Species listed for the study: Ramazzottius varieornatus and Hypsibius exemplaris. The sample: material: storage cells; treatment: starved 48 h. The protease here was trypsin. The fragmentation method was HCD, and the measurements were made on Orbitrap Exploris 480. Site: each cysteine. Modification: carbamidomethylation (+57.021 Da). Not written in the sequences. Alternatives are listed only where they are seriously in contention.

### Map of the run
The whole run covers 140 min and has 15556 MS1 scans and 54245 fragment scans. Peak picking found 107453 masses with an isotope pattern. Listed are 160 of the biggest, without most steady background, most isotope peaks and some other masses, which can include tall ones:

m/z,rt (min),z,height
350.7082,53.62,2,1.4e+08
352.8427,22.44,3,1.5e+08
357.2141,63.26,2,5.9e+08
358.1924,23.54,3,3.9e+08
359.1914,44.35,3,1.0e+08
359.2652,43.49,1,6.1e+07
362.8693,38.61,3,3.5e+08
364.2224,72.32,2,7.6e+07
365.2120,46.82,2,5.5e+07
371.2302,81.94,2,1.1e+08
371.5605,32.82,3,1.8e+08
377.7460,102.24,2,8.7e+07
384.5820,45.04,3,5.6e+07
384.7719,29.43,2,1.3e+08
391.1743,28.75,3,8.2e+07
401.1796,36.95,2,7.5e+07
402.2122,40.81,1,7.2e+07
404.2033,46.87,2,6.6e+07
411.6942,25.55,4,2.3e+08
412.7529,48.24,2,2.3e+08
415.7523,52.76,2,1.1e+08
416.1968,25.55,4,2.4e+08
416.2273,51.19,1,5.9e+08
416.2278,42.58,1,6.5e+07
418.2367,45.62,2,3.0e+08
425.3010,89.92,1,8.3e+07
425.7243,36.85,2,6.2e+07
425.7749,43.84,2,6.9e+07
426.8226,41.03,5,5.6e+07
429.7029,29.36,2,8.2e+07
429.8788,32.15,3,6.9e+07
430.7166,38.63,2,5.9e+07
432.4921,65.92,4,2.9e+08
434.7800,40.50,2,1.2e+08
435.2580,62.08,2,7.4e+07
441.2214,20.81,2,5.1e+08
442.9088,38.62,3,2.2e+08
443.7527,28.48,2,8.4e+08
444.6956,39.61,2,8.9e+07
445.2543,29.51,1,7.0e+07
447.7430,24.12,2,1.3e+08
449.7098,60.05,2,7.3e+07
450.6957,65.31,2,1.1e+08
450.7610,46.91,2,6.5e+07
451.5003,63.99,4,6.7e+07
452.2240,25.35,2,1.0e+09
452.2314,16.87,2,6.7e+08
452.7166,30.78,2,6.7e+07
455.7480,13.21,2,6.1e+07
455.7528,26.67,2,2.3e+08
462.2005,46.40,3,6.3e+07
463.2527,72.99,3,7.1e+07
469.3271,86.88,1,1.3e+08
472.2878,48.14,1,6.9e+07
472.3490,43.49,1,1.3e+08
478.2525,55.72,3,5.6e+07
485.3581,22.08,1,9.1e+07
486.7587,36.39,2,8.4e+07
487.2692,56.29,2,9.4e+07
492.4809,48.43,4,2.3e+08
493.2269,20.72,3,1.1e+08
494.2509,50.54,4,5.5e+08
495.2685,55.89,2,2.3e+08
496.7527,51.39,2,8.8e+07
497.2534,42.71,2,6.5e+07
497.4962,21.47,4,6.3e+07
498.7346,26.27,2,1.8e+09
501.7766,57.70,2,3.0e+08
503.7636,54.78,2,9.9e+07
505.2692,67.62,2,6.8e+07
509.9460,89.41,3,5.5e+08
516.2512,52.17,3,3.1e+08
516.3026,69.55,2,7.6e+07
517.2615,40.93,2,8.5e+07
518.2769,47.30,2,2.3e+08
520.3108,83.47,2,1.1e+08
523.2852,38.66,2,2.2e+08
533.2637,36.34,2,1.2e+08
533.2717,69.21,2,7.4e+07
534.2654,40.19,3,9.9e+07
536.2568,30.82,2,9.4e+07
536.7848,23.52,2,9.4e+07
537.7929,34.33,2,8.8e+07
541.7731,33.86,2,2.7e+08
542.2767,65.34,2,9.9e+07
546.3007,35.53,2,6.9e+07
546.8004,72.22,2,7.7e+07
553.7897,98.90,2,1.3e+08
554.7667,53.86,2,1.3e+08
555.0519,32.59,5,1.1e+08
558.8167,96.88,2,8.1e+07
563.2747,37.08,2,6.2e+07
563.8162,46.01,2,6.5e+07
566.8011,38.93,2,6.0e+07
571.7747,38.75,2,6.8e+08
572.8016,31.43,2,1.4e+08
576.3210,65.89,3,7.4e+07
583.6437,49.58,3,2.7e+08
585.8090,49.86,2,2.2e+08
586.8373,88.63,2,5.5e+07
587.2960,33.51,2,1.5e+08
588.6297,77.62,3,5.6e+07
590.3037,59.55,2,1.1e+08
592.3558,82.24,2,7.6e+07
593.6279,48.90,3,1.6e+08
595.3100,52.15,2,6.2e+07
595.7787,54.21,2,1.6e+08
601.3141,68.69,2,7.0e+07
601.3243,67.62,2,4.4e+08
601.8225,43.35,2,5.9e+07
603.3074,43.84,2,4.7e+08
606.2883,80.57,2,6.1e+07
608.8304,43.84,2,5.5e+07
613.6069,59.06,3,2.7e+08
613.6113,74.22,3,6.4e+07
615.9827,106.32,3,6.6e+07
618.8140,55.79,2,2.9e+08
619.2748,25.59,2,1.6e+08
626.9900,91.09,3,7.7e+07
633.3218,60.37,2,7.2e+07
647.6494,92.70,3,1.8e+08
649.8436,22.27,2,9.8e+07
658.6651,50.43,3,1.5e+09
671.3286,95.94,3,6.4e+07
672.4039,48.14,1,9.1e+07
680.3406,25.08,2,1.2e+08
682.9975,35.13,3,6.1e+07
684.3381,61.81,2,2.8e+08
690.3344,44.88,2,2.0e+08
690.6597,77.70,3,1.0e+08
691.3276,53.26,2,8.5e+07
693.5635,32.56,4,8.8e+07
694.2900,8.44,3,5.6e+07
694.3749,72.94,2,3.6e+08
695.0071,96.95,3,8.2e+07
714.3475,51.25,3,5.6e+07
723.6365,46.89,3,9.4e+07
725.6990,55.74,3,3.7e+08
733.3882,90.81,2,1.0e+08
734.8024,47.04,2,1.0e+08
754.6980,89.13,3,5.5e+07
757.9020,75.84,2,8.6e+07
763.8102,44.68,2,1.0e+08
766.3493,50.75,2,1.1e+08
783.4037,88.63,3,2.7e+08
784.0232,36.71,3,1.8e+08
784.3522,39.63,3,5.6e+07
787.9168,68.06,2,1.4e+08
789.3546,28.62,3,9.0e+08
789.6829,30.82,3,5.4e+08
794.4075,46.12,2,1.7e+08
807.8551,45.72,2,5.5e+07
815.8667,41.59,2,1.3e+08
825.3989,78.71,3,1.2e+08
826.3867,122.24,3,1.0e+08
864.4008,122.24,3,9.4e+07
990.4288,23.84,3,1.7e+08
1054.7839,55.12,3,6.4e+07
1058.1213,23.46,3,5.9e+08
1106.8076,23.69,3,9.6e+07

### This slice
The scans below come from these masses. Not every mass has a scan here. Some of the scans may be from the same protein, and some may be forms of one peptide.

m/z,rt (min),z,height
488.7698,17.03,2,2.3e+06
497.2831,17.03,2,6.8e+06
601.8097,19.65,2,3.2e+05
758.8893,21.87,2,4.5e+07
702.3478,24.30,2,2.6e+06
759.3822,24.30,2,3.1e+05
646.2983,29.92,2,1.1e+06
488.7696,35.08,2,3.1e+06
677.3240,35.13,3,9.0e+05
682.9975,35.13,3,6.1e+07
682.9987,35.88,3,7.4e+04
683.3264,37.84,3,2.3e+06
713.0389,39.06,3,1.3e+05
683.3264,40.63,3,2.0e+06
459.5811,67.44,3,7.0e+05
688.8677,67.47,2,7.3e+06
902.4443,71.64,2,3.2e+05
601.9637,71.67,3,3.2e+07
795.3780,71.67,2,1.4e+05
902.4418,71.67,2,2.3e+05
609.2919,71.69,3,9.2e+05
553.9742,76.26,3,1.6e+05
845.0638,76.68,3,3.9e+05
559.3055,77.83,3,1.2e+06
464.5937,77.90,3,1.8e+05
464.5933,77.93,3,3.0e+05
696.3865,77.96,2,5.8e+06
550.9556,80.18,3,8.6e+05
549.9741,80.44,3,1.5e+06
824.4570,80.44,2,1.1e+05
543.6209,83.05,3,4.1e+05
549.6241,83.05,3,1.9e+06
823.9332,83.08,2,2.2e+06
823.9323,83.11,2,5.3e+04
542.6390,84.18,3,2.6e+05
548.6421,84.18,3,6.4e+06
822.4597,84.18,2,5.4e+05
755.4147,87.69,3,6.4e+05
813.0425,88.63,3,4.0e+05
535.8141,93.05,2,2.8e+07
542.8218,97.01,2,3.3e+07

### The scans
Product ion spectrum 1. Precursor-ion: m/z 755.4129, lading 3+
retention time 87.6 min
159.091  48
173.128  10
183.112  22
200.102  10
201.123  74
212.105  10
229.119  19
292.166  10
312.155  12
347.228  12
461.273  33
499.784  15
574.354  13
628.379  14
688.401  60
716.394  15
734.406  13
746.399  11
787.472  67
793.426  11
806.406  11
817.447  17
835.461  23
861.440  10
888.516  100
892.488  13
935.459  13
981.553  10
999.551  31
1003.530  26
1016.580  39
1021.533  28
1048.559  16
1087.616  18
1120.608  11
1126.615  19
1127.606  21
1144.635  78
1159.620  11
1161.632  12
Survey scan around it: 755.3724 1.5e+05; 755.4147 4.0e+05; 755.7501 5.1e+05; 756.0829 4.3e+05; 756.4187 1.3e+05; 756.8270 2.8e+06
Peptide call: EVTYKITWVGAQTVNINTVK
Match confidence: 99%
Protein: SEA domain-containing protein (RvY_16129-2, A0A1D1VXD7)
Peak identities: y8 (888.516); y11 (1144.635); a2 (201.123); y7 (787.472); y6 (688.401); imm. W (159.091); y9 (1016.580); y4 (461.273); y9-NH3 (999.551); b8 (1021.533); b8-H2O (1003.530); b7 (835.461); y11-NH3 (1127.606); y11-H2O (1126.615); b2 (229.119); y10 (1087.616); b7-H2O (817.447); b6-H2O (716.394); y9-H2O(2+) (499.784); y5 (574.354); b6 (734.406); y3 (347.228); b3-H2O (312.155); b9 (1120.608); b10-H2O (1159.620); int YK (292.166); int AQ (200.102)

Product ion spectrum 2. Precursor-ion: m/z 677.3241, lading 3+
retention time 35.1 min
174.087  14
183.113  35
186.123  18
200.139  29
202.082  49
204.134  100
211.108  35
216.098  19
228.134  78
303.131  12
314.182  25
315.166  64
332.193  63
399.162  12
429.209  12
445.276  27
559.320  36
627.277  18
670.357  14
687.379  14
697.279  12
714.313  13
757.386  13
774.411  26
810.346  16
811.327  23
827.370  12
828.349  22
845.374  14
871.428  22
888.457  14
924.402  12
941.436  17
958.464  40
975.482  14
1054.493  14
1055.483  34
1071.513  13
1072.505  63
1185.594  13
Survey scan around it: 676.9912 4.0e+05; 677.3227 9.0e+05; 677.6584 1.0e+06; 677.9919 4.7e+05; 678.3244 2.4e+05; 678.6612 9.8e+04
Peptide call: unknown

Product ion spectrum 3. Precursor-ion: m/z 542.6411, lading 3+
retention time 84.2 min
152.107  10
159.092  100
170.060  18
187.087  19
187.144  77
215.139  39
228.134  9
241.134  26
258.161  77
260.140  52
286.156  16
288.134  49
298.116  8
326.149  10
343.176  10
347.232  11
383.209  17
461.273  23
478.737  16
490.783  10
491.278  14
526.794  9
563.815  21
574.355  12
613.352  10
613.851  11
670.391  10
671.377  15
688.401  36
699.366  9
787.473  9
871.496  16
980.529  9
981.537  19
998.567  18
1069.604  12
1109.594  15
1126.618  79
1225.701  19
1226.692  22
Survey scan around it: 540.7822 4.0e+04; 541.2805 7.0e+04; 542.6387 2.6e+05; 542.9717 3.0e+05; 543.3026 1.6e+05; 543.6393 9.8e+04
Relative to scan 1, this peptide measures about 638.32 Da lighter. The peaks in common include scan 1's y3, y4, y5, y6 and y7.
Peptide call: ITWVGAQT[Dehydrated]VNINTVK
Match confidence: 85%
Protein: SEA domain-containing protein (RvY_16129-2, A0A1D1VXD7)
Peak identities: imm. W (159.092); y11 (1126.618); int WV-CO (258.161); a2 (187.144); int TW-CO (260.140); int TW (288.134); b2 (215.139); y6 (688.401); y4 (461.273); y11(2+) (563.815); y9-NH3 (981.537); y12 (1225.701); y9 (998.567); b3-H2O (383.209); int WV (286.156); y6-NH3 (671.377); y11-NH3 (1109.594); y9-NH3(2+) (491.278); y5 (574.355); y10 (1069.604); y3 (347.232); y12(2+) isotope (613.851); y9-H2O(2+) (490.783); y12(2+) (613.352); y6-H2O (670.391); int WVG (343.176); y7 (787.473); int NI (228.134); y10-NH3(2+) (526.794)

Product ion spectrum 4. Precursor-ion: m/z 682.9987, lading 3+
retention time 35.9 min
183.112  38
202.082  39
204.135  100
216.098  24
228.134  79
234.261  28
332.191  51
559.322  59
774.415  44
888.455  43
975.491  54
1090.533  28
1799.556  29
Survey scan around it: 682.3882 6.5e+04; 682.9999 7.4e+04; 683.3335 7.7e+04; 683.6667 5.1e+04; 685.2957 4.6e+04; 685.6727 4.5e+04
Peptide call: LNSNTNSNLNSNSQNIQGK
Match confidence: 90%
Protein: SEA domain-containing protein (RvY_16129-2, A0A1D1VXD7)
Peak identities: y2 (204.135); b2 (228.134); y5 (559.322); y9 (975.491); y3 (332.191); y7 (774.415); y8 (888.455); int NS (202.082); int NT (216.098)

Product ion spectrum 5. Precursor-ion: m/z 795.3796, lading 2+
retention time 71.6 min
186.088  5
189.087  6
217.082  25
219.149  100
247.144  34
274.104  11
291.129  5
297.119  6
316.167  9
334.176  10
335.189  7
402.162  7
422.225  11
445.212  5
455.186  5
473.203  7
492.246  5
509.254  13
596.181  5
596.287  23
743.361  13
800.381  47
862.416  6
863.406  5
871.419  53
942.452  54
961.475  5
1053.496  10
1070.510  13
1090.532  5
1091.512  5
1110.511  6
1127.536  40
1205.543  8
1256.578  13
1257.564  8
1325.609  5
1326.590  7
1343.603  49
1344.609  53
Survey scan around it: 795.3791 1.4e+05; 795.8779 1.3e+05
Peptide call: FVSEGQAAGFSSSSTK
Match confidence: 99%
Protein: SEA domain-containing protein (RvY_16129-2, A0A1D1VXD7)
Peak identities: a2 (219.149); y10 (942.452); y9 (871.419); y14 isotope (1344.609); y14 (1343.603); y8 (800.381); y12 (1127.536); b2 (247.144); int SE (217.082); y6 (596.287); y13 (1256.578); y5 (509.254); y11 (1070.510); y7 (743.361); int SEG (274.104); y4 (422.225); y11-NH3 (1053.496); b3 (334.176); b3-H2O (316.167); y3 (335.189); y14-NH3 (1326.590); int SEGQ (402.162); y12-NH3 (1110.511); int ST (189.087); int GQ (186.088); b4-H2O (445.212); y14-H2O (1325.609)

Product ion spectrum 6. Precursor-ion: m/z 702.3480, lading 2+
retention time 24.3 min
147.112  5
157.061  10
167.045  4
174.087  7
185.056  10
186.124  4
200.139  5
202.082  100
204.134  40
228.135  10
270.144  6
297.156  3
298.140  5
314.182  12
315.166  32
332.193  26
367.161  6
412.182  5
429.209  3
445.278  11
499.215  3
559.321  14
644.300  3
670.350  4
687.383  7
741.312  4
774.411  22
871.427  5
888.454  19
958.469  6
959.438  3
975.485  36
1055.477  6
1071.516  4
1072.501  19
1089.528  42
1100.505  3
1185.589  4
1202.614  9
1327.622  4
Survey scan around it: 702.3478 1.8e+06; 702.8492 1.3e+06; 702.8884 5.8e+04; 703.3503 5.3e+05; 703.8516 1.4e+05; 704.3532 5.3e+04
Compared with scan 4, the neutral mass is about 643.29 Da lighter. The peaks in common include scan 4's y2, y3, y5, y7, y8 and y9.
Peptide call: SNLNSNSQNIQGK
Match confidence: 99%
Protein: SEA domain-containing protein (RvY_16129-2, A0A1D1VXD7)
Peak identities: b2 (202.082); y10 (1089.528); y2 (204.134); y9 (975.485); b3 (315.166); y3 (332.193); y7 (774.411); y8 (888.454); b10 (1072.501); y5 (559.321); y3-H2O (314.182); y4 (445.278); int NL (228.135); b2-NH3 (185.056); y11 (1202.614); y6 (687.383); a2 (174.087); b10-NH3 (1055.477); int NL-CO (200.139); b4-NH3 (412.182); y8-NH3 (871.427); y1 (147.112); b3-NH3 (298.140); y2-H2O (186.124); y11-NH3 (1185.589); y10-H2O (1071.516); y6-NH3 (670.350); b4 (429.209); b3-H2O (297.156); b5-NH3 (499.215)

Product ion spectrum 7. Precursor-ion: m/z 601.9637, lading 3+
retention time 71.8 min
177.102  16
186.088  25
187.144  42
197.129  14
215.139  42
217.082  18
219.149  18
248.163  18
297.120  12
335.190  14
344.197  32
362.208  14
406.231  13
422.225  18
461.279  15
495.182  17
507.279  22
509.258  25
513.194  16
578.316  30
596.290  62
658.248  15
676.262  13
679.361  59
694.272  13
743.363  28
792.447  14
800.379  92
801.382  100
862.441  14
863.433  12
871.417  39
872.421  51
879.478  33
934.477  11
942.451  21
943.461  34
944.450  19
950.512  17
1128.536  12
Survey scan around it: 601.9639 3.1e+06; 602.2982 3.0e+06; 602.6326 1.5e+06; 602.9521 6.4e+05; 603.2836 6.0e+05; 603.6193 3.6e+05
Relative to scan 5, the neutral mass is about 214.12 Da heavier. The two peak together, so the shorter may have broken off the longer in the ion source. Shared peaks include scan 5's y3, y4, y5, y6, y7, y8, y9 and y10. Shifted by that mass: that scan's b2 to 461.279 (b4 here).
Peptide call: ITFVSEGQAAGFSSSSTK
Match confidence: 99%
Protein: SEA domain-containing protein (RvY_16129-2, A0A1D1VXD7)
Peak identities: y8 (800.379); y6 (596.290); a2 (187.144); b2 (215.139); y9 (871.417); b3-H2O (344.197); y7 (743.363); y5 (509.258); int GQ (186.088); y10 (942.451); int SE (217.082); y4 (422.225); y2 (248.163); b4 (461.279); b2-H2O (197.129); b3 (362.208); y3 (335.190)

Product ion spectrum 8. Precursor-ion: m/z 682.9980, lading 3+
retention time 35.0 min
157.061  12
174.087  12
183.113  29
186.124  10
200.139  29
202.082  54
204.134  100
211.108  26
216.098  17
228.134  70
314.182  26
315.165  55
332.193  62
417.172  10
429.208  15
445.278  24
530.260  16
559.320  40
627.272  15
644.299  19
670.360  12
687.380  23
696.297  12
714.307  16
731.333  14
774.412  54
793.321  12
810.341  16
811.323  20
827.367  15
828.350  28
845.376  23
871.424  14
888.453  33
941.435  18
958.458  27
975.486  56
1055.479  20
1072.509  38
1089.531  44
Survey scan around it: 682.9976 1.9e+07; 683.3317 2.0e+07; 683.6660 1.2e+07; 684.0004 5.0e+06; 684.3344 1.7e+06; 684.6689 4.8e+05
Same precursor as scan 4. Shared peaks include that scan's b2, y2, y3, y5, y7, y8 and y9.
Peptide call: LNSNTNSNLNSNSQNIQGK
Match confidence: 99%
Protein: SEA domain-containing protein (RvY_16129-2, A0A1D1VXD7)
Peak identities: y2 (204.134); b2 (228.134); y3 (332.193); y9 (975.486); b3 (315.165); y7 (774.412); int NS (202.082); y10 (1089.531); y5 (559.320); b10 (1072.509); y8 (888.453); a2 (200.139); b8-NH3 (828.350); b9 (958.458); y3-H2O (314.182); b2-NH3 (211.108); y4 (445.278); y6 (687.380); b8 (845.376); b10-NH3 (1055.479); b6 (644.299); b9-NH3 (941.435); int NT (216.098); b5 (530.260); b7-NH3 (714.307); b6-NH3 (627.272); b8-H2O (827.367); b4 (429.208); b7 (731.333); y8-NH3 (871.424); int NS-CO (174.087); int NSNT (417.172); y2-H2O (186.124)

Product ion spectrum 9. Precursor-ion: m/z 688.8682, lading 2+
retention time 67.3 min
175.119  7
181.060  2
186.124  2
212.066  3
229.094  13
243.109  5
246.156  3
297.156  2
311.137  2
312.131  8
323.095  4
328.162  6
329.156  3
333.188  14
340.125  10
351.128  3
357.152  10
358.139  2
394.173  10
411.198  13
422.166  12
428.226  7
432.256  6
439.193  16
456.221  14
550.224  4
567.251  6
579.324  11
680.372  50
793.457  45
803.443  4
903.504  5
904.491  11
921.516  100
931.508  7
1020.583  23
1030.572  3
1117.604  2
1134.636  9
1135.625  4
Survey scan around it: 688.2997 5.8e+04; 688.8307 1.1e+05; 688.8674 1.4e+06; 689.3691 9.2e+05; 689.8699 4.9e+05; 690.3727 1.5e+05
Peptide call: GANNVQITFVSAR
Match confidence: 99%
Protein: SEA domain-containing protein (RvY_16129-2, A0A1D1VXD7)
Peak identities: y8 (921.516); y6 (680.372); y7 (793.457); y9 (1020.583); b5-NH3 (439.193); b5 (456.221); y3 (333.188); int NN (229.094); y5 (579.324); y8-NH3 (904.491); b4-NH3 (340.125); b4 (357.152); y10 (1134.636); a5 (428.226); y1 (175.119); y4 (432.256); b6-NH3 (567.251); int NNV (328.162); y8-H2O (903.504); b3 (243.109); y2 (246.156); a4 (329.156); y10-NH3 (1117.604)

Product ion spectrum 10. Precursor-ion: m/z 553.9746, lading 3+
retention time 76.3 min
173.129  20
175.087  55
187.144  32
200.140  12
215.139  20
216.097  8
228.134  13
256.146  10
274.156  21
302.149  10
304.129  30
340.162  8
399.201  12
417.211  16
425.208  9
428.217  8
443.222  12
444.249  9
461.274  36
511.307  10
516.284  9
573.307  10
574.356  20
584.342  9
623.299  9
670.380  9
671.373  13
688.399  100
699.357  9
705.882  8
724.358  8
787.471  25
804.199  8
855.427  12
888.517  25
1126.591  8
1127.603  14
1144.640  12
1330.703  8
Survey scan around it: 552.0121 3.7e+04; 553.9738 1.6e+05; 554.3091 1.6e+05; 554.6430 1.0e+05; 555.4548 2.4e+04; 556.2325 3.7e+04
Compared with scan 3, the neutral mass is about 34.00 Da heavier. Recurring here: scan 3's b2, y4, y5, y6 and y7.
Peptide call: ITW[Oxidation]VGAQTVNINTVK
Match confidence: 90%
Protein: SEA domain-containing protein (RvY_16129-2, A0A1D1VXD7)
Peak identities: y6 (688.399); y4 (461.274); a2 (187.144); int TW[Oxidation] (304.129); y7 (787.471); y8 (888.517); int W[Oxidation]V-CO (274.156); b2 (215.139); y5 (574.356); b3 (417.211); y11-NH3 (1127.603); y6-NH3 (671.373); int NI (228.134); int NI-CO (200.140); b3-H2O (399.201); b8-H2O (855.427); y11 (1144.640); b5 (573.307); int W[Oxidation]V (302.149); y6-H2O (670.380); y4-NH3 (444.249); b4 (516.284); int NT (216.097)

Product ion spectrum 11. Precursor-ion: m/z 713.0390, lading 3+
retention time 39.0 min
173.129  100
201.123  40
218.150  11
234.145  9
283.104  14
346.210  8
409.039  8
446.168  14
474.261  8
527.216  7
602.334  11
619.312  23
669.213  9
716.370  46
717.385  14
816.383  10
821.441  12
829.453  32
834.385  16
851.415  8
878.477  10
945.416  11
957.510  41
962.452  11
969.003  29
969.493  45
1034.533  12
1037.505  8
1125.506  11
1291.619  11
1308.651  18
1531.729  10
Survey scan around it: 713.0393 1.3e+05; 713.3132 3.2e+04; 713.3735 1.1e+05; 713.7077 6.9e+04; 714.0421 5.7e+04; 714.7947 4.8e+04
Peptide call: TVTYRVTGSSQGAINQQQAK
Match confidence: 99%
Protein: SEA domain-containing protein (RvY_16129-2, A0A1D1VXD7)
Peak identities: a2 (173.129); y6 (716.370); y9 (957.510); b2 (201.123); y7 (829.453); y18(2+) (969.003); b12(2+) (619.312); b13 (1308.651); b10-H2O (1034.533); b7 (821.441); y2 (218.150); b13-NH3 (1291.619); y5 (602.334); b8 (878.477); y4 (474.261); y3 (346.210)

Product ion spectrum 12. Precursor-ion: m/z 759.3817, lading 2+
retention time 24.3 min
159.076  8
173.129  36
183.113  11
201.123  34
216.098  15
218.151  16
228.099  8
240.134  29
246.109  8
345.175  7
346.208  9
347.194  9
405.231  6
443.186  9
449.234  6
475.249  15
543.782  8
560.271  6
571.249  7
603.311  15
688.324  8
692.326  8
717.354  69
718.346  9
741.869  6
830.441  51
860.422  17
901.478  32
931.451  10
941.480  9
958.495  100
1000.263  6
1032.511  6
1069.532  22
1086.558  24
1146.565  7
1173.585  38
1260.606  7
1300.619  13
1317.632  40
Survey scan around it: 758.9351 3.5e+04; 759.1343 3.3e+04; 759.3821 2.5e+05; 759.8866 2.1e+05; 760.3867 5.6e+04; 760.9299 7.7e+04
Peptide call: VTGSSQGAINQQQ[Deamidated]AK
Match confidence: 50%
Close rivals: VTGSSQGAINQQ[Deamidated]QAK 45%
Protein: SEA domain-containing protein (RvY_16129-2, A0A1D1VXD7)
Peak identities under the best match: y9 (958.495); y6 (717.354); y7 (830.441); y13 (1317.632); y11 (1173.585); a2 (173.129); b2 (201.123); y8 (901.478); b3-H2O (240.134); y10 (1086.558); y10-NH3 (1069.532); y2 (218.151); y4 (475.249); y5 (603.311); int SQ (216.098); b13 (1300.619); b2-H2O (183.113); y3 (347.194); y9-NH3 (941.480); int TG (159.076); int TGS (246.109); int TGS-H2O (228.099); b8 (688.324); y10(2+) (543.782); b4 (345.175); y12 (1260.606); b6 (560.271)

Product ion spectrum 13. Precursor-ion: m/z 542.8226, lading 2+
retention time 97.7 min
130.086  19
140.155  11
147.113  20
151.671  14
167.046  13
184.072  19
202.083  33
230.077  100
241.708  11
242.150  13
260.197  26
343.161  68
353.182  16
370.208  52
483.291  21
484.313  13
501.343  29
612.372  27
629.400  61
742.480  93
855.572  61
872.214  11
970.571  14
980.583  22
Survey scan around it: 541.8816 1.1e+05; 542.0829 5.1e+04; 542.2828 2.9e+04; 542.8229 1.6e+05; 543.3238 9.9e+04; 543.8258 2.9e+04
Peptide call: NDLLQQILK
Match confidence: 99%
Protein: SEA domain-containing protein (RvY_16129-2, A0A1D1VXD7)
Peak identities: b2 (230.077); y6 (742.480); b3 (343.161); y5 (629.400); y7 (855.572); int LQQ (370.208); a2 (202.083); y4 (501.343); y5-NH3 (612.372); y2 (260.197); int LLQQ (483.291); y1 (147.113); y1-NH3 (130.086); int LQ (242.150); y4-NH3 (484.313)

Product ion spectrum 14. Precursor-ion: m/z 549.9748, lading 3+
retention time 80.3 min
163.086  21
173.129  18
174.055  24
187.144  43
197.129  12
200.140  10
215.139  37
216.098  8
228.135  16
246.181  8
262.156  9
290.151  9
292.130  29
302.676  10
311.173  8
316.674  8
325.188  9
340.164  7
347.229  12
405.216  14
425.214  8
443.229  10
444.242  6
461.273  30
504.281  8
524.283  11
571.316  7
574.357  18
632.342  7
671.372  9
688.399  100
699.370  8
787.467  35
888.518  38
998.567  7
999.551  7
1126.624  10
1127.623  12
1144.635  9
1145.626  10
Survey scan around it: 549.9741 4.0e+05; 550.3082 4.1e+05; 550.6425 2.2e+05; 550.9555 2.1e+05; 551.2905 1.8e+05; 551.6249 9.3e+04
Against scan 10, this peptide measures about 12.00 Da lighter. Shared peaks include scan 10's b2, y4, y5, y6, y7, y8 and y11. Moved by the same mass: that scan's b3 to 405.216, b4 to 504.281.
Peptide call: ITW[Trp->Kynurenin]VGAQTVNINTVK
Match confidence: 90%
Protein: SEA domain-containing protein (RvY_16129-2, A0A1D1VXD7)
Peak identities: y6 (688.399); a2 (187.144); y8 (888.518); b2 (215.139); y7 (787.467); y4 (461.273); int TW[Trp->Kynurenin] (292.130); y5 (574.357); int NI (228.135); b3 (405.216); y3 (347.229); b2-H2O (197.129); y11-H2O isotope (1127.623); y11-H2O (1126.624); int NI-CO (200.140); y6-NH3 (671.372); y11 (1144.635); int W[Trp->Kynurenin]V (290.151); int W[Trp->Kynurenin]V-CO (262.156); y2 (246.181); int NT (216.098); b4 (504.281); y9-NH3 (999.551); y9-H2O (998.567); b6 (632.342); y4-NH3 (444.242)

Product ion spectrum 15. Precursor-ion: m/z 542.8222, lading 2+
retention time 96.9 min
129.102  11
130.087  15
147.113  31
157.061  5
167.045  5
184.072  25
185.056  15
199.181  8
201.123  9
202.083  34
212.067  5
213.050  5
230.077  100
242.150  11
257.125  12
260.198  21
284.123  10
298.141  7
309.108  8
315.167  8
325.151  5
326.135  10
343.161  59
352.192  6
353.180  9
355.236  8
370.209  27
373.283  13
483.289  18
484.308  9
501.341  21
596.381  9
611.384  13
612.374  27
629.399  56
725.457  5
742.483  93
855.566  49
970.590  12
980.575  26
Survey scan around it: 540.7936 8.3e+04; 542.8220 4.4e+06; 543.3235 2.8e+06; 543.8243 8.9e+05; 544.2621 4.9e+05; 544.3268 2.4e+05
Same precursor as scan 13. Recurring here: that scan's b2, b3, y1, y2, y4, y5, y6 and y7.
Peptide call: NDLLQQILK
Match confidence: 99%
Protein: SEA domain-containing protein (RvY_16129-2, A0A1D1VXD7)
Peak identities: b2 (230.077); y6 (742.483); b3 (343.161); y5 (629.399); y7 (855.566); a2 (202.083); y1 (147.113); y5-NH3 (612.374); int LQQ (370.209); y2 (260.198); y4 (501.341); int LLQQ (483.289); y1-NH3 (130.087); y3 (373.283); int QQ (257.125); y8 (970.590); int LQ (242.150); y1-H2O (129.102); b3-NH3 (326.135); int LLQ (355.236); a3 (315.167); b2-H2O (212.067); b2-NH3 (213.050); b3-H2O (325.151); y6-NH3 (725.457)

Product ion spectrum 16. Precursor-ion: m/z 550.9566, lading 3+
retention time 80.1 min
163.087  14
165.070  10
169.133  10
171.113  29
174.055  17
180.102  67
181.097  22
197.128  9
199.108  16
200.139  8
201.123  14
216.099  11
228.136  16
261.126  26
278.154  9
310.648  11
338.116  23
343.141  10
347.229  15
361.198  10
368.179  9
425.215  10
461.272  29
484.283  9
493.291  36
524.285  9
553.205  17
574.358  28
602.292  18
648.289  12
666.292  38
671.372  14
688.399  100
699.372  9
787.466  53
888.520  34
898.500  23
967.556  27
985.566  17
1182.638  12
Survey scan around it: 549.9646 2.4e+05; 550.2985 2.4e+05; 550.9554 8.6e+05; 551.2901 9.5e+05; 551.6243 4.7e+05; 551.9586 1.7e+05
Peptide call: IM[Oxidation]W[Trp->Kynurenin]SGAPTVNLNTVK
Match confidence: 85%
Protein: SEA domain-containing protein (RvY_16129-2, A0A1D1VXD7)
Peak identities: y6 (688.399); y7 (787.466); b6 (666.292); y9(2+) (493.291); y8 (888.520); int PT-CO (171.113); y4 (461.272); y5 (574.358); y9-H2O (967.556); b2 (261.126); int M[Oxidation]W[Trp->Kynurenin] (338.116); int PT-H2O (181.097); b6-CH4SO (602.292); y9 (985.566); int PT (199.108); int NL (228.136); y3 (347.229); y6-NH3 (671.372); int TV (201.123); b6-H2O (648.289); y12-H2O (1182.638); int NT (216.099); y9-H2O(2+) (484.283); b2-CH4SO (197.128); int NL-CO (200.139)

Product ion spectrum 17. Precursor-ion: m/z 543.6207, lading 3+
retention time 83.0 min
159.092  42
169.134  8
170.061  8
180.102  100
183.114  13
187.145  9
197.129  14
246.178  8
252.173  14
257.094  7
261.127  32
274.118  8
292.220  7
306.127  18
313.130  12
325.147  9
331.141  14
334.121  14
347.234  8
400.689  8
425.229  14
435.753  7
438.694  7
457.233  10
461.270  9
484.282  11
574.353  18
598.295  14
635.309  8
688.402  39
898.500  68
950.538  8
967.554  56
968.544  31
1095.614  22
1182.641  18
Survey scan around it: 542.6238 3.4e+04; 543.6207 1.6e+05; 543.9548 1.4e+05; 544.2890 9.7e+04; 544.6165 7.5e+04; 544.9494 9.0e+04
Relative to scan 16, this peptide measures about 22.01 Da lighter. Recurring here: scan 16's b2, y3, y4, y5 and y6.
Peptide call: IM[Oxidation]WSGAPT[Dehydrated]VNLNTVK
Match confidence: 85%
Protein: SEA domain-containing protein (RvY_16129-2, A0A1D1VXD7)
Peak identities: y9 (967.554); imm. W (159.092); y6 (688.402); b2 (261.127); y11 (1095.614); y5 (574.353); y12 (1182.641); int M[Oxidation]W-CO (306.127); b2-CH4SO (197.129); int M[Oxidation]W (334.121); int WSG (331.141); b6-CH4SO (598.295); int T[Dehydrated]V (183.114); int WSG-H2O (313.130); y9(2+) (484.282); y4 (461.270); y3 (347.234); int WS (274.118); y2 (246.178); y9-NH3 (950.538); y8(2+) (435.753)

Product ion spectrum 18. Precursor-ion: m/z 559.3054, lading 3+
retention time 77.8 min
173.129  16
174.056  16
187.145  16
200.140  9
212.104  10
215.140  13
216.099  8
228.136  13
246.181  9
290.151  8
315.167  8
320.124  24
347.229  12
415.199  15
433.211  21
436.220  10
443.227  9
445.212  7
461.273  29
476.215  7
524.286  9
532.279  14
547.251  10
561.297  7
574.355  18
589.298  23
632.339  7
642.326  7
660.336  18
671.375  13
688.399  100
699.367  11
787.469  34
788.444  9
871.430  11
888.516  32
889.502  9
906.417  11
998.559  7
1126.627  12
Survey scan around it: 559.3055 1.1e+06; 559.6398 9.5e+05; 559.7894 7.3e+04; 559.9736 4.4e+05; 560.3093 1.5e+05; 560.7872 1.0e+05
Relative to scan 10, this peptide measures about 15.99 Da heavier. Shared peaks include scan 10's b2, y4, y5, y6, y7 and y8. Shifted by that mass: that scan's b3 to 433.211, b4 to 532.279, b5 to 589.298.
Peptide call: ITW[Dioxidation]VGAQTVNINTVK
Match confidence: 90%
Protein: SEA domain-containing protein (RvY_16129-2, A0A1D1VXD7)
Peak identities: y6 (688.399); y7 (787.469); y8 (888.516); y4 (461.273); int TW[Dioxidation] (320.124); b5 (589.298); b3 (433.211); b6 (660.336); y5 (574.355); a2 (187.145); b3-H2O (415.199); b4 (532.279); int NI (228.136); y6-NH3 (671.375); b2 (215.140); y3 (347.229); y11-H2O (1126.627); b8-H2O (871.430); int QTVN (443.227); y2 (246.181); int NI-CO (200.140); int NT (216.099); int TVN (315.167); int TW[Dioxidation]VG (476.215); a6 (632.339); b6-H2O (642.326); y9-H2O (998.559)

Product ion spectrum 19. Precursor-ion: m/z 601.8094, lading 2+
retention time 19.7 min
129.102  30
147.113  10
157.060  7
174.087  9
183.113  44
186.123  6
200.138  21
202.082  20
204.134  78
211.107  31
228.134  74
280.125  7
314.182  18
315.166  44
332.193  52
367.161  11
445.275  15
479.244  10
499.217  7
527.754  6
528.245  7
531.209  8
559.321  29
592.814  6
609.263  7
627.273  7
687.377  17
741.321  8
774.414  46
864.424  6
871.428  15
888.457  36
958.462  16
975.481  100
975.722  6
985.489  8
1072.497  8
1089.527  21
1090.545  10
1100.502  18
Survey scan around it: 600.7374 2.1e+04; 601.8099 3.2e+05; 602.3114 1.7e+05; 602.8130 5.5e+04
Compared with scan 6, the neutral mass is about 201.08 Da lighter. Recurring here: that scan's y3, y4, y5, y6, y7, y8, y9 and y10. Moved by the same mass: scan 6's b4 to 228.134 (b2 here), b10 to 871.428 (b8 here).
Peptide call: LNSNSQNIQGK
Match confidence: 99%
Protein: SEA domain-containing protein (RvY_16129-2, A0A1D1VXD7)
Peak identities: y9 (975.481); y2 (204.134); b2 (228.134); y3 (332.193); y7 (774.414); b3 (315.166); y8 (888.457); b2-NH3 (211.107); y1-H2O (129.102); y5 (559.321); a2 (200.138); y10 (1089.527); int NS (202.082); y3-H2O (314.182); y6 (687.377); y9-NH3 (958.462); y4 (445.275); b8 (871.428); y1 (147.113); y9-H2O(2+) (479.244); int NS-CO (174.087); y10-NH3 (1072.497); b7-NH3 (741.321); b6-NH3 (627.273); b5-NH3 (499.217); y2-H2O (186.123)

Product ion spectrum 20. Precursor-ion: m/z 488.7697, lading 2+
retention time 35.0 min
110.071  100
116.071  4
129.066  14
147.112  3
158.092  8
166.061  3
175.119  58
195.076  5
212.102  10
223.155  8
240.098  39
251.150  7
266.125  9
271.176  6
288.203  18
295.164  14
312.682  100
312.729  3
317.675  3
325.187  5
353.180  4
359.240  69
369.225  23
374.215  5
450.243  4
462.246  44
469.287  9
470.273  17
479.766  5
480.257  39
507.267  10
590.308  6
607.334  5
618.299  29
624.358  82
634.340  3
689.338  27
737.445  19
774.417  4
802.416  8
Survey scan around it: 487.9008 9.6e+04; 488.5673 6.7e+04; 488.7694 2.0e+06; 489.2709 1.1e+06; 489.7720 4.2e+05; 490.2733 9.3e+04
Peptide call: [Gln->pyro-Glu]-QQLHQAIR
Match confidence: 98%
Protein: SEA domain-containing protein (RvY_16129-2, A0A1D1VXD7)
Peak identities: imm. H (110.071); y5(2+) (312.682); y5 (624.358); y3 (359.240); y1 (175.119); b2 (240.098); precursor-NH3(2+) (480.257); b5 (618.299); b6 (689.338); y6(2+) (369.225); y6 (737.445); y2 (288.203); y4-NH3 (470.273); a2 (212.102); int QLHQ (507.267); y4-H2O (469.287); int HQ (266.125); y1-NH3 (158.092); b7 (802.416); int LH-CO (223.155); int LH (251.150); a5 (590.308); y2-NH3 (271.176); a3 (325.187); precursor-H2O(2+) (479.766); y5-NH3 (607.334); b3 (353.180); int LHQA (450.243)

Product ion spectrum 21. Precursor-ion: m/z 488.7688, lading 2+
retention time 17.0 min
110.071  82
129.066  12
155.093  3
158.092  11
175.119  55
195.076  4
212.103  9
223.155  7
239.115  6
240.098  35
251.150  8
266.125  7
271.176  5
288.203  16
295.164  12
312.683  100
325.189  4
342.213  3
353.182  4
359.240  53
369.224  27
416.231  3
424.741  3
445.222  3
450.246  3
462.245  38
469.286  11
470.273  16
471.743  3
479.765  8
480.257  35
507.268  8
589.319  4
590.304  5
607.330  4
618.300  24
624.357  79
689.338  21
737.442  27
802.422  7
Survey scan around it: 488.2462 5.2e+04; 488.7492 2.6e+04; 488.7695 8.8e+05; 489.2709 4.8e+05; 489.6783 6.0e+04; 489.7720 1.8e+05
The same precursor as scan 20, but 18 min earlier. Recurring here: that scan's b7, y1, y2, y3, y5, y5(2+), y6 and y6(2+).
Peptide call: [Gln->pyro-Glu]-QQLHQAIR
Match confidence: 98%
Protein: SEA domain-containing protein (RvY_16129-2, A0A1D1VXD7)
Peak identities: y5(2+) (312.683); imm. H (110.071); y5 (624.357); y1 (175.119); y3 (359.240); precursor-NH3(2+) (480.257); b2 (240.098); y6(2+) (369.224); y6 (737.442); b5 (618.300); b6 (689.338); y2 (288.203); y4-NH3 (470.273); y1-NH3 (158.092); y4-H2O (469.286); a2 (212.103); int LH (251.150); precursor-H2O(2+) (479.765); int QLHQ (507.268); int LH-CO (223.155); b7 (802.422); int HQ (266.125); y2-NH3 (271.176); a5 (590.304); b3 (353.182); y5-NH3 (607.330); a3 (325.189); y7-NH3(2+) (424.741); y3-NH3 (342.213); int LHQA (450.246)

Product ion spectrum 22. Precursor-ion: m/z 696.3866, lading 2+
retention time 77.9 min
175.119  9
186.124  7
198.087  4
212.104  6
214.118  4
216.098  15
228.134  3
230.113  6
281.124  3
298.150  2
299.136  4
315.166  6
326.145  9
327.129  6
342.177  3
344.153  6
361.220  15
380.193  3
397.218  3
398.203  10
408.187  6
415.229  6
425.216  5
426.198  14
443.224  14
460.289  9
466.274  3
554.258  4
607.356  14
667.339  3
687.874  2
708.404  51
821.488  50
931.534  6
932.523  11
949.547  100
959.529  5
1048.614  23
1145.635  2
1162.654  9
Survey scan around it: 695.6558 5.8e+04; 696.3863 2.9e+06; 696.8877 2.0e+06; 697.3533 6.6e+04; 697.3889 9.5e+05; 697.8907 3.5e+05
Peptide call: GATNVQITFVSVR
Match confidence: 99%
Protein: SEA domain-containing protein (RvY_16129-2, A0A1D1VXD7)
Peak identities: y8 (949.547); y6 (708.404); y7 (821.488); y9 (1048.614); int TN (216.098); y3 (361.220); b5 (443.224); y5 (607.356); b5-NH3 (426.198); y8-NH3 (932.523); y10 (1162.654); y1 (175.119); b4-H2O (326.145); y4 (460.289); int NV-CO (186.124); b4 (344.153); b3-H2O (212.104); y8-H2O (931.534); int TNV (315.166); a5 (415.229); b4-NH3 (327.129); b3 (230.113); b5-H2O (425.216); b6-NH3 (554.258); int TN-H2O (198.087); int NV (214.118); int NVQ (342.177); y8-H2O(2+) (466.274); int VQ (228.134); b7-NH3 (667.339); precursor-NH3(2+) (687.874); y10-NH3 (1145.635)

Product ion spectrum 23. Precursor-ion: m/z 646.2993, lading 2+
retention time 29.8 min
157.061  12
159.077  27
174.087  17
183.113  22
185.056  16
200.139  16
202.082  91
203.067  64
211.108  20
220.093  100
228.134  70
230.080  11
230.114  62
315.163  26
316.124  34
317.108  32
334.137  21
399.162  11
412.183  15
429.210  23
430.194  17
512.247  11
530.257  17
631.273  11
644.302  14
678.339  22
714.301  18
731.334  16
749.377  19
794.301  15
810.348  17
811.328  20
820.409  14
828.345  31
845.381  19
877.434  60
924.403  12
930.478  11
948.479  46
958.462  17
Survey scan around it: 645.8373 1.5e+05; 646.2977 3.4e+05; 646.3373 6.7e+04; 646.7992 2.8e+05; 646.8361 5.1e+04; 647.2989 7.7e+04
Compared with scan 8, the neutral mass is about 755.39 Da lighter. Recurring here: that scan's b2, b3, b4, b5, b6, b7, b8 and b9. Shifted by that mass: that scan's y9 to 220.093 (y2 here), y10 to 334.137 (y3 here).
Peptide call: LNSNTNSNLNSN
Match confidence: 99%
Protein: SEA domain-containing protein (RvY_16129-2, A0A1D1VXD7)
Peak identities: y2 (220.093); y2-H2O (202.082); b2 (228.134); y2-NH3 (203.067); y3-H2O (316.124); y3-NH3 (317.108); b8-NH3 (828.345); b3 (315.163); b4 (429.210); y3 (334.137); b2-NH3 (211.108); b8 (845.381); b7-NH3 (714.301); b5 (530.257); y4-NH3 (430.194); b9 (958.462); b7 (731.334); a2 (200.139); b4-NH3 (412.183); b6 (644.302); y6-NH3 (631.273); b5-H2O (512.247)

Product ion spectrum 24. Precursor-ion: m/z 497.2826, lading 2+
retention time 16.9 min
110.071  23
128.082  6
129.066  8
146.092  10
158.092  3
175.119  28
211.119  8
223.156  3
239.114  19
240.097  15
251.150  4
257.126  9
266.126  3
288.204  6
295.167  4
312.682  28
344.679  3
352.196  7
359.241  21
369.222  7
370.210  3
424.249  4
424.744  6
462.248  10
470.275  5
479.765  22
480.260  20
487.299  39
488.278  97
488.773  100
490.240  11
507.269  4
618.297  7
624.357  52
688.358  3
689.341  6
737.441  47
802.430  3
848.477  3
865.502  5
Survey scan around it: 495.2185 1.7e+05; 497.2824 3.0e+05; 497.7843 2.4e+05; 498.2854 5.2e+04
Against scan 20, the neutral mass is about 17.03 Da heavier. Shared peaks include scan 20's y1, y2, y3, y5, y5(2+), y6 and y6(2+). Shifted by that mass: that scan's b2 to 257.126, b3 to 370.210.
Peptide call: QQLHQAIR
Match confidence: 99%
Protein: SEA domain-containing protein (RvY_16129-2, A0A1D1VXD7)
Peak identities: precursor-NH3(2+) (488.773); precursor-H2O(2+) (488.278); y5 (624.357); y6 (737.441); y4 (487.299); y5(2+) (312.682); y1 (175.119); imm. H (110.071); y3 (359.241); b2-H2O (239.114); b2-NH3 (240.097); b4-NH3 (490.240); b2 (257.126); b5-NH3 (618.297); b3-H2O (352.196); y6(2+) (369.222); b6-NH3 (689.341); y7-NH3(2+) (424.744); y2 (288.204); y4-NH3 (470.275); y7 (865.502); int LH (251.150); b4 (507.269); y1-NH3 (158.092); int HQ (266.126); b6-H2O(2+) (344.679); b6-H2O (688.358); y7-NH3 (848.477); b3 (370.210); b7-NH3 (802.430); int LH-CO (223.156)

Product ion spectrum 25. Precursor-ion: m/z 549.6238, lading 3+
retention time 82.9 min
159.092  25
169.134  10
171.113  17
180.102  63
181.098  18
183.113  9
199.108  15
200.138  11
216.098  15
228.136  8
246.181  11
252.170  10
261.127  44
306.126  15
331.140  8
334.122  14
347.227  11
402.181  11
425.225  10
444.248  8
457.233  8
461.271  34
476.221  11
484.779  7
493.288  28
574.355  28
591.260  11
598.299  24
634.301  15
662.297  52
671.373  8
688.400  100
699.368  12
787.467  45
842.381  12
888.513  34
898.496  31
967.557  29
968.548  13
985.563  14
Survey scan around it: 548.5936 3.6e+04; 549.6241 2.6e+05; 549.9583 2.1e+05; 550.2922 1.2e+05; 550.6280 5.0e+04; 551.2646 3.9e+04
Relative to scan 16, the neutral mass is about 4.00 Da lighter. The peaks in common include scan 16's y3, y4, y5, y6, y7, y8, y9 and y9(2+). Moved by the same mass: scan 16's b6 to 662.297.
Peptide call: IM[Oxidation]WSGAPTVNLNTVK
Match confidence: 99%
Protein: SEA domain-containing protein (RvY_16129-2, A0A1D1VXD7)
Peak identities: y6 (688.400); b6 (662.297); y7 (787.467); b2 (261.127); y4 (461.271); y8 (888.513); y9-H2O (967.557); y9(2+) (493.288); y5 (574.355); imm. W (159.092); b6-CH4SO (598.299); int PT-H2O (181.098); int PT-CO (171.113); a6 (634.301); int NT (216.098); int M[Oxidation]W-CO (306.126); int PT (199.108); y9 (985.563); int M[Oxidation]W (334.122); y9-NH3 (968.548); b8-H2O (842.381); b5 (591.260); int NL-CO (200.138); y2 (246.181); y3 (347.227); int WSG (331.140); y6-NH3 (671.373); int NL (228.136); y4-NH3 (444.248); y9-NH3(2+) (484.779)

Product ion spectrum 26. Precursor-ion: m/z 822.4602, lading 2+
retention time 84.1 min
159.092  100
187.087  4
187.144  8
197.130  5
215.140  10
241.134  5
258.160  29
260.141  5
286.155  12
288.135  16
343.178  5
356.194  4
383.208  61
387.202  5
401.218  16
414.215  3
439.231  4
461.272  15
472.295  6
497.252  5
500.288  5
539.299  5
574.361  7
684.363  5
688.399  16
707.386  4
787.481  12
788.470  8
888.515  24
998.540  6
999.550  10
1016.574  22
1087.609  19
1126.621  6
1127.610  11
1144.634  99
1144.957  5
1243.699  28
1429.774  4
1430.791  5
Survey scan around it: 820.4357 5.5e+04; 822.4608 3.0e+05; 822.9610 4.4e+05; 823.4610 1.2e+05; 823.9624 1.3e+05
Against scan 14, this peptide measures about 4.00 Da lighter. The peaks in common include that scan's b2, y4, y5, y6, y8 and y11. Moved by the same mass: scan 14's b3 to 401.218, b4 to 500.288.
Peptide call: ITWVGAQTVNINTVK
Match confidence: 99%
Protein: SEA domain-containing protein (RvY_16129-2, A0A1D1VXD7)
Peak identities: imm. W (159.092); y11 (1144.634); b3-H2O (383.208); int WV-CO (258.160); y12 (1243.699); y8 (888.515); y9 (1016.574); y10 (1087.609); b3 (401.218); int TW (288.135); y6 (688.399); y4 (461.272); int WV (286.155); y11-NH3 (1127.610); y9-NH3 (999.550); b2 (215.140); a2 (187.144); y5 (574.361); a4 (472.295); y11-H2O (1126.621); int TWV (387.202); int TW-CO (260.141); int WVG (343.178); b5-H2O (539.299); b4 (500.288); b2-H2O (197.130); int VGAQ (356.194); y13 (1429.774); int WVGA (414.215)

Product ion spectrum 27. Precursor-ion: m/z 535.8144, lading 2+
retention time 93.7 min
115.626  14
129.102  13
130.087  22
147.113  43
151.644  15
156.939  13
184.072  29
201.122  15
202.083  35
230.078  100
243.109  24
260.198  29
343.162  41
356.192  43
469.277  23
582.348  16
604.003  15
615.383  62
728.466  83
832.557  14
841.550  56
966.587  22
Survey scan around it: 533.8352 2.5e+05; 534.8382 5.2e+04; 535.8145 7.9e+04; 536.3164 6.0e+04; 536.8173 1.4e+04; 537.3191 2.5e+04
Peptide call: NDLLNQILK
Match confidence: 99%
Protein: SEA domain-containing protein (RvY_16129-2, A0A1D1VXD7)
Peak identities: b2 (230.078); y6 (728.466); y5 (615.383); y7 (841.550); y1 (147.113); int LNQ (356.192); b3 (343.162); a2 (202.083); y2 (260.198); int NQ (243.109); int LLNQ (469.277); y1-NH3 (130.087); y1-H2O (129.102)

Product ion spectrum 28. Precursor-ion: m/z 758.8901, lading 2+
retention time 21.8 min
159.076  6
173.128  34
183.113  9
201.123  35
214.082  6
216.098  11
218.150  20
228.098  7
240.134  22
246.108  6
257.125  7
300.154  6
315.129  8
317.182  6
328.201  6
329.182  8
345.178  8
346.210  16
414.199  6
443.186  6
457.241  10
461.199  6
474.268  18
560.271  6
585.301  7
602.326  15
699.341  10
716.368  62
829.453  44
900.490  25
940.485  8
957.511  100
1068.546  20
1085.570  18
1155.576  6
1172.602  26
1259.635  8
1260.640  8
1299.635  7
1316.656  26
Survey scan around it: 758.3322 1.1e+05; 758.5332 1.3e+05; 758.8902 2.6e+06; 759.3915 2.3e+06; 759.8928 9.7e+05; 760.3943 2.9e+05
Relative to scan 11, this peptide measures about 620.33 Da lighter. The peaks in common include scan 11's y2, y3, y4, y5, y6, y7 and y9.
Peptide call: VTGSSQGAINQQQAK
Match confidence: 99%
Protein: SEA domain-containing protein (RvY_16129-2, A0A1D1VXD7)
Peak identities: y9 (957.511); y6 (716.368); y7 (829.453); b2 (201.123); a2 (173.128); y11 (1172.602); y13 (1316.656); y8 (900.490); b3-H2O (240.134); y10-NH3 (1068.546); y2 (218.150); y4 (474.268); y10 (1085.570); y3 (346.210); y5 (602.326); int SQ (216.098); y6-NH3 (699.341); y4-NH3 (457.241); b2-H2O (183.113); b4 (345.178); y12 isotope (1260.640); y9-NH3 (940.485); y3-NH3 (329.182); y12 (1259.635); b13 (1299.635); int QQ (257.125); y5-NH3 (585.301); int TGS-H2O (228.098); int TGS (246.108); b5-H2O (414.199); y11-NH3 (1155.576); a4 (317.182); b6 (560.271); int TG (159.076)

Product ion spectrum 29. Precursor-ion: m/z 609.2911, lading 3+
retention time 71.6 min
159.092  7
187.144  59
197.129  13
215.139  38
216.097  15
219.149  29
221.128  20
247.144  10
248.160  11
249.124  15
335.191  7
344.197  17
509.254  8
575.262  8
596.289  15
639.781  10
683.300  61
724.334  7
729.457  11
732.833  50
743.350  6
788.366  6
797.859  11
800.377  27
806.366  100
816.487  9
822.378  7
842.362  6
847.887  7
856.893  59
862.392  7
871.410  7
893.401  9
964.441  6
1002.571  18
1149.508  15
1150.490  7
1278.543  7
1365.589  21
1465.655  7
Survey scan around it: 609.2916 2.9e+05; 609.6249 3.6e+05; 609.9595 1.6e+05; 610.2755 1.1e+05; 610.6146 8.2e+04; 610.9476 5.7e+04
Peptide call: no confident match

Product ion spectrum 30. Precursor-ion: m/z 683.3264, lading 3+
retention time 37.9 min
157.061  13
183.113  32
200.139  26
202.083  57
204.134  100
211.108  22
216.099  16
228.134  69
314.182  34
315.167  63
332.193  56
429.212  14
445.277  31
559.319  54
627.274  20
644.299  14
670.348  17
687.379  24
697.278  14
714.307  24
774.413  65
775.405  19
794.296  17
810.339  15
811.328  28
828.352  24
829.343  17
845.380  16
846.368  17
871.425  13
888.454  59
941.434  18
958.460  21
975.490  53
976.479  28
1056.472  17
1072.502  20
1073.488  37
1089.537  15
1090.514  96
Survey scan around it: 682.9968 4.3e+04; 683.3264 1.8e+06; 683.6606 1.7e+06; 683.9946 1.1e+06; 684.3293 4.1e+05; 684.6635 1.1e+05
Against scan 4, this peptide measures about 0.98 Da heavier. Shared peaks include scan 4's b2, y2, y3, y5, y7, y8 and y9.
Peptide call: LNSNTNSNLN[Deamidated]SNSQNIQGK
Match confidence: 65%
Close rivals: LNSNTNSN[Deamidated]LNSNSQNIQGK 20%; LNSNTN[Deamidated]SNLNSNSQNIQGK 10%
Protein: SEA domain-containing protein (RvY_16129-2, A0A1D1VXD7)
Peak identities under the best match: y2 (204.134); y10 (1090.514); b2 (228.134); y7 (774.413); b3 (315.167); y8 (888.454); int NS (202.083); y3 (332.193); y5 (559.319); y9 (975.490); b10 (1073.488); y3-H2O (314.182); y4 (445.277); a2 (200.139); y6 (687.379); b7-NH3 (714.307); b8-NH3 (828.352); b2-NH3 (211.108); b9 (958.460); y10-H2O (1072.502); b6-NH3 (627.274); b9-NH3 (941.434); y6-NH3 (670.348); int NT (216.099); b8 (845.380); b4 (429.212); b6 (644.299); y8-NH3 (871.425)

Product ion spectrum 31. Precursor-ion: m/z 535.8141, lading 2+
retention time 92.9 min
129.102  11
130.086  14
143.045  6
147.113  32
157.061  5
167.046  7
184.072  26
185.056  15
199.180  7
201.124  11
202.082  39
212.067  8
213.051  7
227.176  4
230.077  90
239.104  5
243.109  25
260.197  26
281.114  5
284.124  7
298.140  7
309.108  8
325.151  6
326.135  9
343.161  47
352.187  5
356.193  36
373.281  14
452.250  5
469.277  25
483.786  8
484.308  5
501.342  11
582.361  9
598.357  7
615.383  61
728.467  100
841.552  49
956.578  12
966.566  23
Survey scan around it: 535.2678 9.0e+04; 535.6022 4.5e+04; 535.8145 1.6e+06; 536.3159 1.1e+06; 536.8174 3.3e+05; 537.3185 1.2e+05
The same precursor as scan 27. Recurring here: that scan's b2, b3, y1, y2, y5, y6 and y7.
Peptide call: NDLLNQILK
Match confidence: 99%
Protein: SEA domain-containing protein (RvY_16129-2, A0A1D1VXD7)
Peak identities: y6 (728.467); b2 (230.077); y5 (615.383); y7 (841.552); b3 (343.161); a2 (202.082); int LNQ (356.193); y1 (147.113); y2 (260.197); int LLNQ (469.277); int NQ (243.109); y1-NH3 (130.086); y3 (373.281); y8 (956.578); y4 (501.342); y1-H2O (129.102); b3-NH3 (326.135); b2-H2O (212.067); y5-NH3 (598.357); b2-NH3 (213.051); int LL-CO (199.180); b3-H2O (325.151); int LL (227.176)

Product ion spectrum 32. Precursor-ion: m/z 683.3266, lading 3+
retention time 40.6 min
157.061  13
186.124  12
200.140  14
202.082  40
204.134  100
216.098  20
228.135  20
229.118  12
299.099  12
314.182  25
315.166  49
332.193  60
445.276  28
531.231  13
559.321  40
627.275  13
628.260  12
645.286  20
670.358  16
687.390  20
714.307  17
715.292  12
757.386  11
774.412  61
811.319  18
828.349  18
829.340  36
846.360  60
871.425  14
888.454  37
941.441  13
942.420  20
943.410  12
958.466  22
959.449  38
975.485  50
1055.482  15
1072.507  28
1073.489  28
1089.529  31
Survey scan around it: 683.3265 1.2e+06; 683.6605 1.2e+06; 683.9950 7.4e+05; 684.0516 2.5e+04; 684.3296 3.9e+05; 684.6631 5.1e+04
Compared with scan 4, the neutral mass is about 0.98 Da heavier. Recurring here: scan 4's y2, y3, y5, y7, y8 and y9. Shifted by that mass: that scan's b2 to 229.118.
Peptide call: LN[Deamidated]SNTNSNLNSNSQNIQGK
Match confidence: 75%
Close rivals: LNSN[Deamidated]TNSNLNSNSQNIQGK 10%; LNSNTN[Deamidated]SNLNSNSQNIQGK 5%
Protein: SEA domain-containing protein (RvY_16129-2, A0A1D1VXD7)
Peak identities under the best match: y2 (204.134); y7 (774.412); b8 (846.360); y3 (332.193); y9 (975.485); y3-NH3 (315.166); y5 (559.321); int SN (202.082); b9 (959.449); y8 (888.454); b8-NH3 (829.340); y10 (1089.529); b10 (1073.489); y10-NH3 (1072.507); y4 (445.276); y3-H2O (314.182); y9-NH3 (958.466); b6 (645.286); int NL (228.135); int NT (216.098); b9-NH3 (942.420); b8-H2O (828.349); b7-H2O (714.307); y6-NH3 (670.358); b10-H2O (1055.482); y8-NH3 (871.425); int NL-CO (200.140); b9-H2O (941.441); b6-H2O (627.275); b6-NH3 (628.260); y2-H2O (186.124); b7-NH3 (715.292); b2 (229.118); y7-NH3 (757.386)

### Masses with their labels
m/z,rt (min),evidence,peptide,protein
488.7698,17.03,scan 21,[Gln->pyro-Glu]-QQLHQAIR,SEA domain-containing protein (A0A1D1VXD7)
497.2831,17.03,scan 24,QQLHQAIR,SEA domain-containing protein (A0A1D1VXD7)
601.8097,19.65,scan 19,LNSNSQNIQGK,SEA domain-containing protein (A0A1D1VXD7)
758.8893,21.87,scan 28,VTGSSQGAINQQQAK,SEA domain-containing protein (A0A1D1VXD7)
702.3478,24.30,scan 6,SNLNSNSQNIQGK,SEA domain-containing protein (A0A1D1VXD7)
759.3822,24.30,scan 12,VTGSSQGAINQQQ[Deamidated]AK (site uncertain),SEA domain-containing protein (A0A1D1VXD7)
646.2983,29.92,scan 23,LNSNTNSNLNSN,SEA domain-containing protein (A0A1D1VXD7)
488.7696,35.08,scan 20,[Gln->pyro-Glu]-QQLHQAIR,SEA domain-containing protein (A0A1D1VXD7)
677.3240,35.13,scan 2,unknown,-
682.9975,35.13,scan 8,LNSNTNSNLNSNSQNIQGK,SEA domain-containing protein (A0A1D1VXD7)
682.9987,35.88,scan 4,LNSNTNSNLNSNSQNIQGK,SEA domain-containing protein (A0A1D1VXD7)
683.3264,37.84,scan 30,LNSNTNSNLN[Deamidated]SNSQNIQGK (site uncertain),SEA domain-containing protein (A0A1D1VXD7)
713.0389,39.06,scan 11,TVTYRVTGSSQGAINQQQAK,SEA domain-containing protein (A0A1D1VXD7)
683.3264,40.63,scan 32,LN[Deamidated]SNTNSNLNSNSQNIQGK (site uncertain),SEA domain-containing protein (A0A1D1VXD7)
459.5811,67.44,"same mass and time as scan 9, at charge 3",GANNVQITFVSAR,SEA domain-containing protein (A0A1D1VXD7)
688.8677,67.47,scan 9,GANNVQITFVSAR,SEA domain-containing protein (A0A1D1VXD7)
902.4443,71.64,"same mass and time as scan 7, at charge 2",ITFVSEGQAAGFSSSSTK,SEA domain-containing protein (A0A1D1VXD7)
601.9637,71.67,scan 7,ITFVSEGQAAGFSSSSTK,SEA domain-containing protein (A0A1D1VXD7)
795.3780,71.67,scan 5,FVSEGQAAGFSSSSTK,SEA domain-containing protein (A0A1D1VXD7)
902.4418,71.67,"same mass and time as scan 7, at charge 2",ITFVSEGQAAGFSSSSTK,SEA domain-containing protein (A0A1D1VXD7)
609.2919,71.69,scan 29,unknown,-
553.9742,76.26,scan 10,ITW[Oxidation]VGAQTVNINTVK,SEA domain-containing protein (A0A1D1VXD7)
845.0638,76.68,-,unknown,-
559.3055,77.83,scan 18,ITW[Dioxidation]VGAQTVNINTVK,SEA domain-containing protein (A0A1D1VXD7)
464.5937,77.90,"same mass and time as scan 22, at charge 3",GATNVQITFVSVR,SEA domain-containing protein (A0A1D1VXD7)
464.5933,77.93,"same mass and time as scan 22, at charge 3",GATNVQITFVSVR,SEA domain-containing protein (A0A1D1VXD7)
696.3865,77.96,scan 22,GATNVQITFVSVR,SEA domain-containing protein (A0A1D1VXD7)
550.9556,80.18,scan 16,IM[Oxidation]W[Trp->Kynurenin]SGAPTVNLNTVK,SEA domain-containing protein (A0A1D1VXD7)
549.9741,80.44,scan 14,ITW[Trp->Kynurenin]VGAQTVNINTVK,SEA domain-containing protein (A0A1D1VXD7)
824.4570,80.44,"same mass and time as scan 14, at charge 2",ITW[Trp->Kynurenin]VGAQTVNINTVK,SEA domain-containing protein (A0A1D1VXD7)
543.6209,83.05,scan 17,IM[Oxidation]WSGAPT[Dehydrated]VNLNTVK,SEA domain-containing protein (A0A1D1VXD7)
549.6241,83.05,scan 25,IM[Oxidation]WSGAPTVNLNTVK,SEA domain-containing protein (A0A1D1VXD7)
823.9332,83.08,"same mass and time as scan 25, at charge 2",IM[Oxidation]WSGAPTVNLNTVK,SEA domain-containing protein (A0A1D1VXD7)
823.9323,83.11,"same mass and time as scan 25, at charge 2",IM[Oxidation]WSGAPTVNLNTVK,SEA domain-containing protein (A0A1D1VXD7)
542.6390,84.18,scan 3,ITWVGAQT[Dehydrated]VNINTVK,SEA domain-containing protein (A0A1D1VXD7)
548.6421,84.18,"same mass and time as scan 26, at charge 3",ITWVGAQTVNINTVK,SEA domain-containing protein (A0A1D1VXD7)
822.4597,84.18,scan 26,ITWVGAQTVNINTVK,SEA domain-containing protein (A0A1D1VXD7)
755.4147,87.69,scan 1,EVTYKITWVGAQTVNINTVK,SEA domain-containing protein (A0A1D1VXD7)
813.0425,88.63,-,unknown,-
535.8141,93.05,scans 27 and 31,NDLLNQILK,SEA domain-containing protein (A0A1D1VXD7)
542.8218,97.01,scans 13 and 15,NDLLQQILK,SEA domain-containing protein (A0A1D1VXD7)

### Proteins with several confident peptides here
- Scans 1, 3, 4, 5, 6, 7, 8, 9, 10, 11, 12, 13, 14, 15, 16, 17, 18, 19, 20, 21, 22, 23, 24, 25, 26, 27, 28, 30, 31 and 32: 16 peptides of SEA domain-containing protein (RvY_16129-2, A0A1D1VXD7). These scans cover residues 210-255, 399-407, 415-427, 434-453, 544-562, 645-653, 661-673 and 685-699 of its 931 residues.